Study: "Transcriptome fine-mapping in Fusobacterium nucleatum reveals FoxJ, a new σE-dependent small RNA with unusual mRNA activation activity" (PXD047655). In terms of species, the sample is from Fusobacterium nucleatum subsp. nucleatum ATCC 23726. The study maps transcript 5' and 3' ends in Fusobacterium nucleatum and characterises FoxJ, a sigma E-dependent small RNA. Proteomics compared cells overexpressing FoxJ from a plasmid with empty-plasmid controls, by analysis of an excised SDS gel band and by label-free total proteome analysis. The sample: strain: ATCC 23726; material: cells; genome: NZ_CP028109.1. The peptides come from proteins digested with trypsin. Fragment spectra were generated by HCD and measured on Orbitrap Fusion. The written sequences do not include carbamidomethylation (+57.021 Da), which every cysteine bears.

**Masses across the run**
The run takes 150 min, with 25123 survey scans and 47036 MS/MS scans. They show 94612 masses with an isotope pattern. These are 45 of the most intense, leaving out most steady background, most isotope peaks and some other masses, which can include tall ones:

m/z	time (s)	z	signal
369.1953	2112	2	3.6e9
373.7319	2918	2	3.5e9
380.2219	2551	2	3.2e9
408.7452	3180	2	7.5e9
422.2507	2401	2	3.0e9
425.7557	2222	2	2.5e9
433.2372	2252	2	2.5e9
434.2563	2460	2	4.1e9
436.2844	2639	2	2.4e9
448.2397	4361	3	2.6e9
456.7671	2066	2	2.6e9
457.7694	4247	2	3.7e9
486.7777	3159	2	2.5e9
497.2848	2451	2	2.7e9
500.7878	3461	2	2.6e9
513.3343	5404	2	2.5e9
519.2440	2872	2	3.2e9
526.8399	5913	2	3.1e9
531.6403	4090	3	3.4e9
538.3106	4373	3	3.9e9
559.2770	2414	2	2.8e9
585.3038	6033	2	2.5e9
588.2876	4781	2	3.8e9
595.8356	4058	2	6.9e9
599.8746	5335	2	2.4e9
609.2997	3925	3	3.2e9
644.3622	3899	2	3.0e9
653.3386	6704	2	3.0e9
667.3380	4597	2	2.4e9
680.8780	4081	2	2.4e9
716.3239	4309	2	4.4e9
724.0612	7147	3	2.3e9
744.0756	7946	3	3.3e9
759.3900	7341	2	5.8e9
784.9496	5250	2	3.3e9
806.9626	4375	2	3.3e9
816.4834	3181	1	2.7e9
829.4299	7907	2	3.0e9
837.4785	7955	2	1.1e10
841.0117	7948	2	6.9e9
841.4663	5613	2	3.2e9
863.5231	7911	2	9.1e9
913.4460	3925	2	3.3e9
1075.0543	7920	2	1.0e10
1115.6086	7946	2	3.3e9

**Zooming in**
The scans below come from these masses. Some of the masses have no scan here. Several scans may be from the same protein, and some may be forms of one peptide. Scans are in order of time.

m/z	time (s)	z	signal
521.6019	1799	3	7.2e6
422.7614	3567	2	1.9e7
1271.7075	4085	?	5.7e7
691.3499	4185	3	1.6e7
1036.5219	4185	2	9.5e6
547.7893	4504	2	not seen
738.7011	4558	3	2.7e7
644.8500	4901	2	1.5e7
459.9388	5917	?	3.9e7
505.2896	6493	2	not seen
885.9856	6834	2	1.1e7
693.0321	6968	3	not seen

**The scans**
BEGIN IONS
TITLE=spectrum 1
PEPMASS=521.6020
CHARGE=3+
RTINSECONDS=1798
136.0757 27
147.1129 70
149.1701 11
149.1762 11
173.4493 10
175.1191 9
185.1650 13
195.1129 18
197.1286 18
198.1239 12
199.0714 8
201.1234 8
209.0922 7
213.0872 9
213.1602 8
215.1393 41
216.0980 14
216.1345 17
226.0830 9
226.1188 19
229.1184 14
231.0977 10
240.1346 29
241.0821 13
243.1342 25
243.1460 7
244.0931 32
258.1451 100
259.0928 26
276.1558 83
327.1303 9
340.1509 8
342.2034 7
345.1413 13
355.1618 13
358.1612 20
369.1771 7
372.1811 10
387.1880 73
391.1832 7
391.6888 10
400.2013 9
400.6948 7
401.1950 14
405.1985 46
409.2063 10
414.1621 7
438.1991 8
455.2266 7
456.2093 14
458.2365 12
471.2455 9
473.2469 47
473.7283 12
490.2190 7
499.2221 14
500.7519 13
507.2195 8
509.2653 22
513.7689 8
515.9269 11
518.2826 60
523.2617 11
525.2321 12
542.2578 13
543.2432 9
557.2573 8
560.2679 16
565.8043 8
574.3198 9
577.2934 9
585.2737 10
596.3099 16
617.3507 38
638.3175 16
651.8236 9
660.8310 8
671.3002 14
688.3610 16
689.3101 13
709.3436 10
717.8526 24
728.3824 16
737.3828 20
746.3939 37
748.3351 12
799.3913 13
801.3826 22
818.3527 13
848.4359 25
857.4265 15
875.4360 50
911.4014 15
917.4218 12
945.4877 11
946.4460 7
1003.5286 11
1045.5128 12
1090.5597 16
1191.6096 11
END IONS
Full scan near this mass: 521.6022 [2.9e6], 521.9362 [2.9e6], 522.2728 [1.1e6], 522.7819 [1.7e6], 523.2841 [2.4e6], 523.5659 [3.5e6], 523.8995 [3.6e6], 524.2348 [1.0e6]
Fragment ions: 147.1129 y1 | 276.1558 y2 | 405.1985 y3 | 518.2826 y4 | 617.3507 y5 | 746.3939 y6 | 875.4360 y7 | 1003.5286 y8 | 1090.5597 y9 | 1191.6096 y10 | 596.3099 y10^2+ | 660.8310 y11^2+ | 717.8526 y12^2+ | 243.1460 b2 | 560.2679 b5 | 688.3610 b6 | 409.2063 b7^2+ | 946.4460 b8 | 473.7283 b8^2+ | 1045.5128 b9 | 523.2617 b9^2+ | 258.1451 y2-H2O | 387.1880 y3-H2O | 728.3824 y6-H2O | 857.4265 y7-H2O | 651.8236 y11-H2O^2+ | 709.3436 y12-NH3^2+ | 226.1188 b2-NH3 | 355.1618 b3-NH3 | 455.2266 b4-H2O | 456.2093 b4-NH3 | 542.2578 b5-H2O | 543.2432 b5-NH3 | 799.3913 b7-H2O | 400.2013 b7-H2O^2+ | 400.6948 b7-NH3^2+ | 515.9269 parent-NH3^3+ | 185.1650 internal-VI-CO | 198.1239 internal-SK-H2O | 201.1234 internal-EV-CO | 213.0872 internal-ET-H2O | 213.1602 internal-VI | 215.1393 internal-IE-CO | 216.0980 internal-NE-CO | 216.1345 internal-SK | 226.0830 internal-NE-H2O | 229.1184 internal-EV | 231.0977 internal-ET | 241.0821 internal-EE-H2O | 243.1342 internal-IE | 244.0931 internal-NE | 259.0928 internal-EE | 327.1303 internal-NET-H2O | 340.1509 internal-EEV-H2O | 342.2034 internal-EVI | 345.1413 internal-NET | 358.1612 internal-EEV | 471.2455 internal-EEVI
Candidates, best first: {"KNETSKEEVIEEK": "99%"}
From: BMC domain protein (pduA, D5RF35)

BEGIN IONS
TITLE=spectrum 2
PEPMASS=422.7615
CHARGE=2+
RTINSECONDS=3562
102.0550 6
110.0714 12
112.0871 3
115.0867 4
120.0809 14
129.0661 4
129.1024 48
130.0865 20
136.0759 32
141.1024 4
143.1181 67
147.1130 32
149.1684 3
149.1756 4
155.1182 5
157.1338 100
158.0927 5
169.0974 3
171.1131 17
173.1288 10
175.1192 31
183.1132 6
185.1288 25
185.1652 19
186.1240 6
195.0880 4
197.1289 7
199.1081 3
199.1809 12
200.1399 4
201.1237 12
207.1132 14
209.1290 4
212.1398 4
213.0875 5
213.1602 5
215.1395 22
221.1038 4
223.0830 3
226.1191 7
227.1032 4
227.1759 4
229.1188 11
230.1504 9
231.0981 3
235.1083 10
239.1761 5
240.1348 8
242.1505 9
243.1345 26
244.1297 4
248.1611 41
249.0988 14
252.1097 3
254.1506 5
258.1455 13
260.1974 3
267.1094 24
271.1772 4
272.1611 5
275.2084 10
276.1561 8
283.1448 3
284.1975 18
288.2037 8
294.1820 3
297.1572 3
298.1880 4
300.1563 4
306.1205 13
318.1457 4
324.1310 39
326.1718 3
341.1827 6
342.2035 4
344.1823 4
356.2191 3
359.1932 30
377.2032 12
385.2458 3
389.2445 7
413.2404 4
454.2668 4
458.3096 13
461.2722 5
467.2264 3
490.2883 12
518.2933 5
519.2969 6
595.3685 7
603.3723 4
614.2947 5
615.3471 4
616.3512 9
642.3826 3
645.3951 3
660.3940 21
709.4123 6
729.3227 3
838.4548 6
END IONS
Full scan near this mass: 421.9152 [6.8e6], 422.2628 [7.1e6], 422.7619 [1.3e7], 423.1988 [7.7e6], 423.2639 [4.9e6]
Fragment ions: 147.1130 y1 | 248.1611 y2 | 377.2032 y3 | 490.2883 y4 | 603.3723 y5 | 660.3940 y6 | 185.1288 b2 | 242.1505 b3 | 129.1024 y1-H2O | 130.0865 y1-NH3 | 230.1504 y2-H2O | 359.1932 y3-H2O | 642.3826 y6-H2O | 157.1338 a2 | 284.1975 internal-LGL | 326.1718 internal-IET-H2O | 344.1823 internal-IET | 356.2191 internal-LIE | 413.2404 internal-GLIE | 102.0550 immonium E
Candidates, best first: {"ALGLIETK": "99%"}
From: BMC domain protein (pduA, D5RF35)
Likely co-fragmented peptide: GIGSIENHGLIR, 3+, precursor 422.57. Ions: 171.1131 b2 | 175.1192 y1 | 288.2037 y2 | 458.3096 y4 | 595.3685 y5 | 709.4123 y6 | 838.4548 y7

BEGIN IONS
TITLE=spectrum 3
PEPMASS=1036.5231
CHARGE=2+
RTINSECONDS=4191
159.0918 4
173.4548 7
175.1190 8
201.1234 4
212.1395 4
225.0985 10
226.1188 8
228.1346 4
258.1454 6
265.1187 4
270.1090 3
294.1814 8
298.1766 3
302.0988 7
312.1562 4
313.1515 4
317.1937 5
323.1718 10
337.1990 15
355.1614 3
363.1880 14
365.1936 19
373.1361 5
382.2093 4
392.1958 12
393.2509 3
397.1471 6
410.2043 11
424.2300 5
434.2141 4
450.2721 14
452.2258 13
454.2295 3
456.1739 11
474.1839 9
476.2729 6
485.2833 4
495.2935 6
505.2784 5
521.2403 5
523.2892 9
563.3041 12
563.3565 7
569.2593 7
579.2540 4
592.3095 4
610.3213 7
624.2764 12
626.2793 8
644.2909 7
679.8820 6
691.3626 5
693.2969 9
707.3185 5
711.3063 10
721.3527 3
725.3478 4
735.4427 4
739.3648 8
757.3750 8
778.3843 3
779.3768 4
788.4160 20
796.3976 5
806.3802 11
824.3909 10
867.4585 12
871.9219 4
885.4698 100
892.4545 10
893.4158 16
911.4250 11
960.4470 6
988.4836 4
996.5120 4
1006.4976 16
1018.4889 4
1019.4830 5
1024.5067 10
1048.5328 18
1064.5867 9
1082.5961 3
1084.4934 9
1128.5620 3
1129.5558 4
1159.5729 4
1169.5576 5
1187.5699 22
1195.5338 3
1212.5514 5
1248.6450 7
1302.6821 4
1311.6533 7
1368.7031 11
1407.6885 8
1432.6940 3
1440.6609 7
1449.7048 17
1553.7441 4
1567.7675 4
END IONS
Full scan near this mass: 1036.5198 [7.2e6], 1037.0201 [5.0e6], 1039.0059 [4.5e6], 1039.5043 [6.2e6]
Fragment ions: 363.1880 y3 | 476.2729 y4 | 563.3041 y5 | 691.3626 y6 | 788.4160 y7 | 885.4698 y8 | 1048.5328 y9 | 1248.6450 y11 | 228.1346 b3 | 365.1936 b4 | 452.2258 b5 | 624.2764 b7 | 711.3063 b8 | 824.3909 b9 | 911.4250 b10 | 1024.5067 b11 | 1187.5699 b12 | 258.1454 y2-H2O | 867.4585 y8-H2O | 434.2141 b5-H2O | 693.2969 b8-H2O | 806.3802 b9-H2O | 893.4158 b10-H2O | 1006.4976 b11-H2O | 1169.5576 b12-H2O | 337.1990 a4 | 424.2300 a5 | 796.3976 a9 | 996.5120 a11 | 1159.5729 a12 | 201.1234 internal-SI | 225.0985 internal-HS | 226.1188 internal-PQ | 313.1515 internal-PQS | 323.1718 internal-PPQ | 397.1471 internal-HSGD | 410.2043 internal-PPQS | 523.2892 internal-PPQSL | 610.3213 internal-PPQSLS
Candidates, best first: {"AGVHSGDSISIYPPQSLSEK": "99%"}
From: Carbamoyl phosphate synthase large chain (carB, Q8RG86)

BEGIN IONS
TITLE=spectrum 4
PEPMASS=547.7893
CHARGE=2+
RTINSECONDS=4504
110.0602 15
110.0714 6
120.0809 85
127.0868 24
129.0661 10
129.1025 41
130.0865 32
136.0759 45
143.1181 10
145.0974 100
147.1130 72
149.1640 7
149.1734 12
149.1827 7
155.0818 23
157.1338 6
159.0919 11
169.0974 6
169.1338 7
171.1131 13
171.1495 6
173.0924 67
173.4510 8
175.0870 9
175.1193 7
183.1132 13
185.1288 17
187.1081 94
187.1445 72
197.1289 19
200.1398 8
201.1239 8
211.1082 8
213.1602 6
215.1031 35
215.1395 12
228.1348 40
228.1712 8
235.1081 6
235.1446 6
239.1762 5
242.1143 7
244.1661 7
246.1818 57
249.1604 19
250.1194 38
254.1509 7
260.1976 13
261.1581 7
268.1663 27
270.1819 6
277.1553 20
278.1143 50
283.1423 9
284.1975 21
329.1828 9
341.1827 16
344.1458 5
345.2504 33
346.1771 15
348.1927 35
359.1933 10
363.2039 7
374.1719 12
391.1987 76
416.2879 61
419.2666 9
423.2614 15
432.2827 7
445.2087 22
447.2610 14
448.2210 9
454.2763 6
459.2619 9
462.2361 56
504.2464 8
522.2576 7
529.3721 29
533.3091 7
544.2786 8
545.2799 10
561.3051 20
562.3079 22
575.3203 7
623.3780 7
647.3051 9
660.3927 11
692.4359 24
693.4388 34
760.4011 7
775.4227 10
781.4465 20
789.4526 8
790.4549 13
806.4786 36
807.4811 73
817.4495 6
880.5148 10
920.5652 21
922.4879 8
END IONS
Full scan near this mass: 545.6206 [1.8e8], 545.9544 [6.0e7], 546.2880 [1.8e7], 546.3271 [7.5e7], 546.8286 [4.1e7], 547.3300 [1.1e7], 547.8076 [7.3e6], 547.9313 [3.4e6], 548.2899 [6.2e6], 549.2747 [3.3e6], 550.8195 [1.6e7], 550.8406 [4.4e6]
Fragment ions: 147.1130 y1 | 260.1976 y2 | 432.2827 y4 | 660.3927 y6 | 775.4227 y7 | 922.4879 y8 | 173.0924 b2 | 129.1025 y1-H2O | 130.0865 y1-NH3 | 155.0818 b2-H2O | 145.0974 a2 | 344.1458 internal-DVE | 120.0809 immonium F
Candidates, best first: {"TAFDVETALK": "99%"}
From: Carbamoyl phosphate synthase large chain (carB, Q8RG86)
Likely co-fragmented peptide: ATINYIAVVK, 2+, precursor 546.33. Ions: 246.1818 y2 | 345.2504 y3 | 416.2879 y4 | 529.3721 y5 | 692.4359 y6 | 806.4786 y7

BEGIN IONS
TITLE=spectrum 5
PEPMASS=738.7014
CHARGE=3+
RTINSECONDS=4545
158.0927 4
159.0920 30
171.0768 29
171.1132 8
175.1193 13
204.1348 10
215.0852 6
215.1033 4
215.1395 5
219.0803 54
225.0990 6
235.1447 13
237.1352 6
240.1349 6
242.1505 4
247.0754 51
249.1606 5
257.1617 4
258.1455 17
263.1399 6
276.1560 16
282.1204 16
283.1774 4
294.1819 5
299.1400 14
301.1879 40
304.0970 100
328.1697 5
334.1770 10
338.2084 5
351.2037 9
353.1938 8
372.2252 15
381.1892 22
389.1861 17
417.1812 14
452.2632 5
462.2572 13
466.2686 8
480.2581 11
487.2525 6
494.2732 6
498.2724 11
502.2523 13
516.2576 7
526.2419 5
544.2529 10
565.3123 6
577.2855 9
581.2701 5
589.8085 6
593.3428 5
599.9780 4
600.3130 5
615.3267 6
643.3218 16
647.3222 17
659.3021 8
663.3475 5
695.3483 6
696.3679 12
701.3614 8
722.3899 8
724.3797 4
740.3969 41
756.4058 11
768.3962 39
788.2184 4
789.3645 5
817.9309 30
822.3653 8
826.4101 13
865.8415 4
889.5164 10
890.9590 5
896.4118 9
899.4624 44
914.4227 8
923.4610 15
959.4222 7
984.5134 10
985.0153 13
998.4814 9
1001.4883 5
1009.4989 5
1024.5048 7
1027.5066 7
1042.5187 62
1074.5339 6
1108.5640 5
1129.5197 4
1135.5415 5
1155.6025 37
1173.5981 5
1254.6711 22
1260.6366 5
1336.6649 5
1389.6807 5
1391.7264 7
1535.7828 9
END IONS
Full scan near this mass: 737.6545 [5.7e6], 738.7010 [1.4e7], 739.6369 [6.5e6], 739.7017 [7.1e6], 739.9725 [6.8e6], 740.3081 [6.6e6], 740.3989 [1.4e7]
Fragment ions: 276.1560 y2 | 462.2572 y4 | 577.2855 y5 | 789.3645 y7 | 1042.5187 y9 | 1155.6025 y10 | 1254.6711 y11 | 1391.7264 y12 | 696.3679 y12^2+ | 1535.7828 y14 | 768.3962 y14^2+ | 817.9309 y15^2+ | 899.4624 y16^2+ | 984.5134 y18^2+ | 247.0754 b2 | 304.0970 b3 | 417.1812 b4 | 258.1455 y2-H2O | 1024.5048 y9-H2O | 219.0803 a2 | 389.1861 a4 | 171.1132 internal-GI | 225.0990 internal-SH | 235.1447 internal-YV-CO | 237.1352 internal-HV | 263.1399 internal-YV | 282.1204 internal-GSH | 334.1770 internal-GIY | 381.1892 internal-VGSH | 581.2701 internal-PRPDD | 985.0153 y18^2+ iso1
Candidates, best first: {"DMGIYVGSHVIPRPDDSVEK": "99%"}
From: BMC domain protein (pduA, D5RF35)

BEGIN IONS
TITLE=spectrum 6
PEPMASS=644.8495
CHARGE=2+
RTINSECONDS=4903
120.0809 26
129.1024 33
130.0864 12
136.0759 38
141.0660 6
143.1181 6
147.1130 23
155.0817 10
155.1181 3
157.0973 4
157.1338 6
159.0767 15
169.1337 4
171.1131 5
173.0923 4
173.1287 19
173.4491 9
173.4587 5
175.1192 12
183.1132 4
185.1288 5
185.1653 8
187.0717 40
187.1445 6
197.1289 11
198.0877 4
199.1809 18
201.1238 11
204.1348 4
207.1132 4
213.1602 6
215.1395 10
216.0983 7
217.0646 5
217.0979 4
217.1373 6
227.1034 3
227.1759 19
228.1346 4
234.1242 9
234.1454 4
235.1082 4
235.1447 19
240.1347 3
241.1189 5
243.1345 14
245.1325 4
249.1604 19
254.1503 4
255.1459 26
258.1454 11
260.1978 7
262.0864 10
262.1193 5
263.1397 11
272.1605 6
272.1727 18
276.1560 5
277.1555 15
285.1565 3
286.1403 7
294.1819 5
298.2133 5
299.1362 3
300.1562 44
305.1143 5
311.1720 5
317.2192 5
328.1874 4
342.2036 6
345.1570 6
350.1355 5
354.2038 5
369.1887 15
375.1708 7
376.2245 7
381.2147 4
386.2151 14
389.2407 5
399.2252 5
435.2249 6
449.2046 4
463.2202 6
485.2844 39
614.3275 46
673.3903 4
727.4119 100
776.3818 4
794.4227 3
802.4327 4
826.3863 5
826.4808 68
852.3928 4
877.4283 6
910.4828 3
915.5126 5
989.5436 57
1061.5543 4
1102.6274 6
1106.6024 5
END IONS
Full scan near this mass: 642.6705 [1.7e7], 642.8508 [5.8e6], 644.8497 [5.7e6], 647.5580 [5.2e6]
Fragment ions: 175.1192 y1 | 272.1727 y2 | 386.2151 y3 | 485.2844 y4 | 614.3275 y5 | 727.4119 y6 | 826.4808 y7 | 989.5436 y8 | 1102.6274 y9 | 187.0717 b2 | 300.1562 b3 | 463.2202 b4 | 255.1459 y2-NH3 | 369.1887 y3-NH3 | 159.0767 a2 | 272.1605 a3 | 435.2249 a4 | 185.1653 internal-VL-CO | 213.1602 internal-VL | 215.1395 internal-EI-CO | 235.1447 internal-YV-CO | 243.1345 internal-EI | 249.1604 internal-IY-CO | 263.1397 internal-YV | 277.1555 internal-IY | 311.1720 internal-VNP | 342.2036 internal-VLE | 376.2245 internal-IYV | 136.0759 immonium Y
Candidates, best first: {"GEIYVLEVNPR": "99%"}
From: Carbamoyl phosphate synthase large chain (carB, Q8RG86)

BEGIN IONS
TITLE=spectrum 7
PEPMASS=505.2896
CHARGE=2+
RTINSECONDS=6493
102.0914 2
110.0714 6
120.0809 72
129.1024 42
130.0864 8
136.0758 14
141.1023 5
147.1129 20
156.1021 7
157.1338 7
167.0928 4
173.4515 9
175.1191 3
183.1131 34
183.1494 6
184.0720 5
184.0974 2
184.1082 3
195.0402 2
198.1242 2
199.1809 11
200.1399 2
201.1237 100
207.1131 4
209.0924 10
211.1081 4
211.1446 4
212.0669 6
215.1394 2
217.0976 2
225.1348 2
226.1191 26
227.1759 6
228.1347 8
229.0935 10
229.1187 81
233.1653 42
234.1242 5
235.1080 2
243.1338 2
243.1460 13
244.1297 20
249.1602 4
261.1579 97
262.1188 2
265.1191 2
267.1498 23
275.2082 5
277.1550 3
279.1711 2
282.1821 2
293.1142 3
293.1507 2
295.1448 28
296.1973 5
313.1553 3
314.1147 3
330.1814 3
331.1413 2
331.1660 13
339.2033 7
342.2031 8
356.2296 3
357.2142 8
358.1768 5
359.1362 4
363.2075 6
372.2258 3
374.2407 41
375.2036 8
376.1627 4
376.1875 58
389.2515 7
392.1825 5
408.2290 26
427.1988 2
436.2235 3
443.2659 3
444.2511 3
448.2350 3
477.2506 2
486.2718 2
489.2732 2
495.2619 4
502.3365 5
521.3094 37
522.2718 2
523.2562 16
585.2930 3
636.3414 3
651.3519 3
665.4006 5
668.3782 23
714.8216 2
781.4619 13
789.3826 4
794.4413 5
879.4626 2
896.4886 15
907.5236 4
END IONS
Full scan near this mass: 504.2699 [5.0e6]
Fragment ions: 147.1129 y1 | 261.1579 y2 | 374.2407 y3 | 521.3094 y4 | 668.3782 y5 | 781.4619 y6 | 896.4886 y7 | 229.1187 b2 | 342.2031 b3 | 489.2732 b4 | 636.3414 b5 | 129.1024 y1-H2O | 130.0864 y1-NH3 | 243.1460 y2-H2O | 244.1297 y2-NH3 | 356.2296 y3-H2O | 357.2142 y3-NH3 | 651.3519 y5-NH3 | 879.4626 y7-NH3 | 211.1081 b2-H2O | 201.1237 a2 | 200.1399 internal-LN-CO | 228.1347 internal-LN | 267.1498 internal-FF-CO | 295.1448 internal-FF | 375.2036 internal-FLN | 376.1875 internal-DLF | 408.2290 internal-LFF | 522.2718 internal-FFLN | 523.2562 internal-DLFF | 120.0809 immonium F
Candidates, best first: {"IDLFFLNK": "99%"}
From: Carbamoyl phosphate synthase large chain (carB, Q8RG86)

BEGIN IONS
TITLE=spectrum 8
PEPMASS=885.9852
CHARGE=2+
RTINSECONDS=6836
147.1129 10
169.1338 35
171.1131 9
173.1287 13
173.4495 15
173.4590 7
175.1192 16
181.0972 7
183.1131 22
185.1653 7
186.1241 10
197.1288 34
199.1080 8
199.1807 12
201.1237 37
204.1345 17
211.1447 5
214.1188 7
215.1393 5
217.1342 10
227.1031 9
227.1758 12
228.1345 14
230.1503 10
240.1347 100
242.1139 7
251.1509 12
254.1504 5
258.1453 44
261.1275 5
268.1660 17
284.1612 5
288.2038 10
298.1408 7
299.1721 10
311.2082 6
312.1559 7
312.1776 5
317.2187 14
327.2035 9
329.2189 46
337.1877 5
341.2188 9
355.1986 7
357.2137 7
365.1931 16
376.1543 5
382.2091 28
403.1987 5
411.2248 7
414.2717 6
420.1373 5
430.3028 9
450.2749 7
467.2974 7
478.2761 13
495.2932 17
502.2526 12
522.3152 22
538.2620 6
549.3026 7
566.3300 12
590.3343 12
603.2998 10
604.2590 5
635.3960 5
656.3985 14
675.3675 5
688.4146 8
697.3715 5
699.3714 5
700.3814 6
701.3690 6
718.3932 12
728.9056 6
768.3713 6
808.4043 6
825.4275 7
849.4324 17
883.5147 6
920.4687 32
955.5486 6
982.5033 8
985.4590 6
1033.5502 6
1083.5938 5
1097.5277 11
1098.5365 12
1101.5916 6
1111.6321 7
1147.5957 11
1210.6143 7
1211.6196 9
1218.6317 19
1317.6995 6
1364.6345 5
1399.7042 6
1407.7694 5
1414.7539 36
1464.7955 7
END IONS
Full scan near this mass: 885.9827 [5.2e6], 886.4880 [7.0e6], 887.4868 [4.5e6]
Fragment ions: 147.1129 y1 | 204.1345 y2 | 317.2187 y3 | 430.3028 y4 | 590.3343 y5 | 718.3932 y6 | 849.4324 y7 | 920.4687 y8 | 1033.5502 y9 | 1147.5957 y10 | 1218.6317 y11 | 1317.6995 y12 | 1414.7539 y13 | 201.1237 b2 | 258.1453 b3 | 357.2137 b4 | 186.1241 y2-H2O | 701.3690 y6-NH3 | 699.3714 y13-NH3^2+ | 183.1131 b2-H2O | 240.1347 b3-H2O | 173.1287 a2 | 230.1503 a3 | 329.2189 a4 | 254.1504 internal-GVP | 268.1660 internal-PVA | 299.1721 internal-ANI | 355.1986 internal-TGVP | 382.2091 internal-PVAN | 420.1373 internal-MQC | 495.2932 internal-PVANI | 566.3300 internal-PVANIA
Candidates, best first: {"VTGVPVANIAMQCILGK": "99%"}
From: Carbamoyl phosphate synthase large chain (carB, Q8RG86)
Likely co-fragmented peptide: IHNIPLIM[+15.9949]IDIPFSNTVDTPEEK, 3+, precursor 884.79. Ions: 251.1509 b2 | 365.1931 b3 | 478.2761 b4 | 502.2526 y4 | 603.2998 y5 | 688.4146 b6

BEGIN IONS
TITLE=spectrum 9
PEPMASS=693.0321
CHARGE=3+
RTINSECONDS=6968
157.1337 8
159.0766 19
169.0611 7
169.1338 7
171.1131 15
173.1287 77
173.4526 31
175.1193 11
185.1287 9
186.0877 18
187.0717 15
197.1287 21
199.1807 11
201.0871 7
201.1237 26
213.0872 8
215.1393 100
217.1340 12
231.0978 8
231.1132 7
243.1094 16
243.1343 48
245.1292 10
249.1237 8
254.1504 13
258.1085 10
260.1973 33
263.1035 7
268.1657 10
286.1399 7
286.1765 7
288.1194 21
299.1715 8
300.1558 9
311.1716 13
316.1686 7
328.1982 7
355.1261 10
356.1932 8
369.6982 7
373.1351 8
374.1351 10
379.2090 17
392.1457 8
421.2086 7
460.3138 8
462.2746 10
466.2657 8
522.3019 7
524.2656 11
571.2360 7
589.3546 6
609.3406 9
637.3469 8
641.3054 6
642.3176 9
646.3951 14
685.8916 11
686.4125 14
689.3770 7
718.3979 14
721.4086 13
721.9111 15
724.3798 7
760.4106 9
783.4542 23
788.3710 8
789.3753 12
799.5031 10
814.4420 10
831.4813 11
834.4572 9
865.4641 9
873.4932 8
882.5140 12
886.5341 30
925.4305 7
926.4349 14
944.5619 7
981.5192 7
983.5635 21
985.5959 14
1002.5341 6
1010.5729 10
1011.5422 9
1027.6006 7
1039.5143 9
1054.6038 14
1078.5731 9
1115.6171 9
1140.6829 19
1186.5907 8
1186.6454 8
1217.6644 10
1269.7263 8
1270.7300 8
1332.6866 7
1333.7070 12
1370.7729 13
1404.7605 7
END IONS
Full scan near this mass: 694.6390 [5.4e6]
Fragment ions: 260.1973 y2 | 462.2746 y4 | 646.3951 y6 | 783.4542 y7 | 882.5140 y8 | 983.5635 y9 | 1054.6038 y10 | 1217.6644 y11 | 609.3406 y11^2+ | 1332.6866 y12 | 171.1131 b2 | 299.1715 b3 | 356.1932 b4 | 328.1982 a4
Candidates, best first: {"IGQGIEFDYATVHAIMAIK": "90%"}
From: Carbamoyl phosphate synthase large chain (carB, Q8RG86)

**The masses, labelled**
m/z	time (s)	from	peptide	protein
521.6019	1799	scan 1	KNETSKEEVIEEK	pduA
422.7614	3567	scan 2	ALGLIETK	pduA
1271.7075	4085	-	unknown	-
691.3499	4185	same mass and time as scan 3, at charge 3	AGVHSGDSISIYPPQSLSEK	carB
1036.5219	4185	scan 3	AGVHSGDSISIYPPQSLSEK	carB
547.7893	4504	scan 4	TAFDVETALK	carB
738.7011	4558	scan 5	DMGIYVGSHVIPRPDDSVEK	pduA
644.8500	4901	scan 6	GEIYVLEVNPR	carB
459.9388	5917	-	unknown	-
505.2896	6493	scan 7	IDLFFLNK	carB
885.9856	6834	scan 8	VTGVPVANIAMQCILGK	carB
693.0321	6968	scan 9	IGQGIEFDYATVHAIMAIK	carB

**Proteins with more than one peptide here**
- Scans 1, 2 and 5: 3 peptides of BMC domain protein (pduA, D5RF35). These scans cover residues 3-10, 65-84 and 89-101 of its 135 residues.
- Scans 3, 4, 6, 7, 8 and 9: 6 peptides of Carbamoyl phosphate synthase large chain (carB, Q8RG86). These scans cover residues 454-461, 564-582, 686-695, 776-795, 826-836 and 847-863 of its 1058 residues.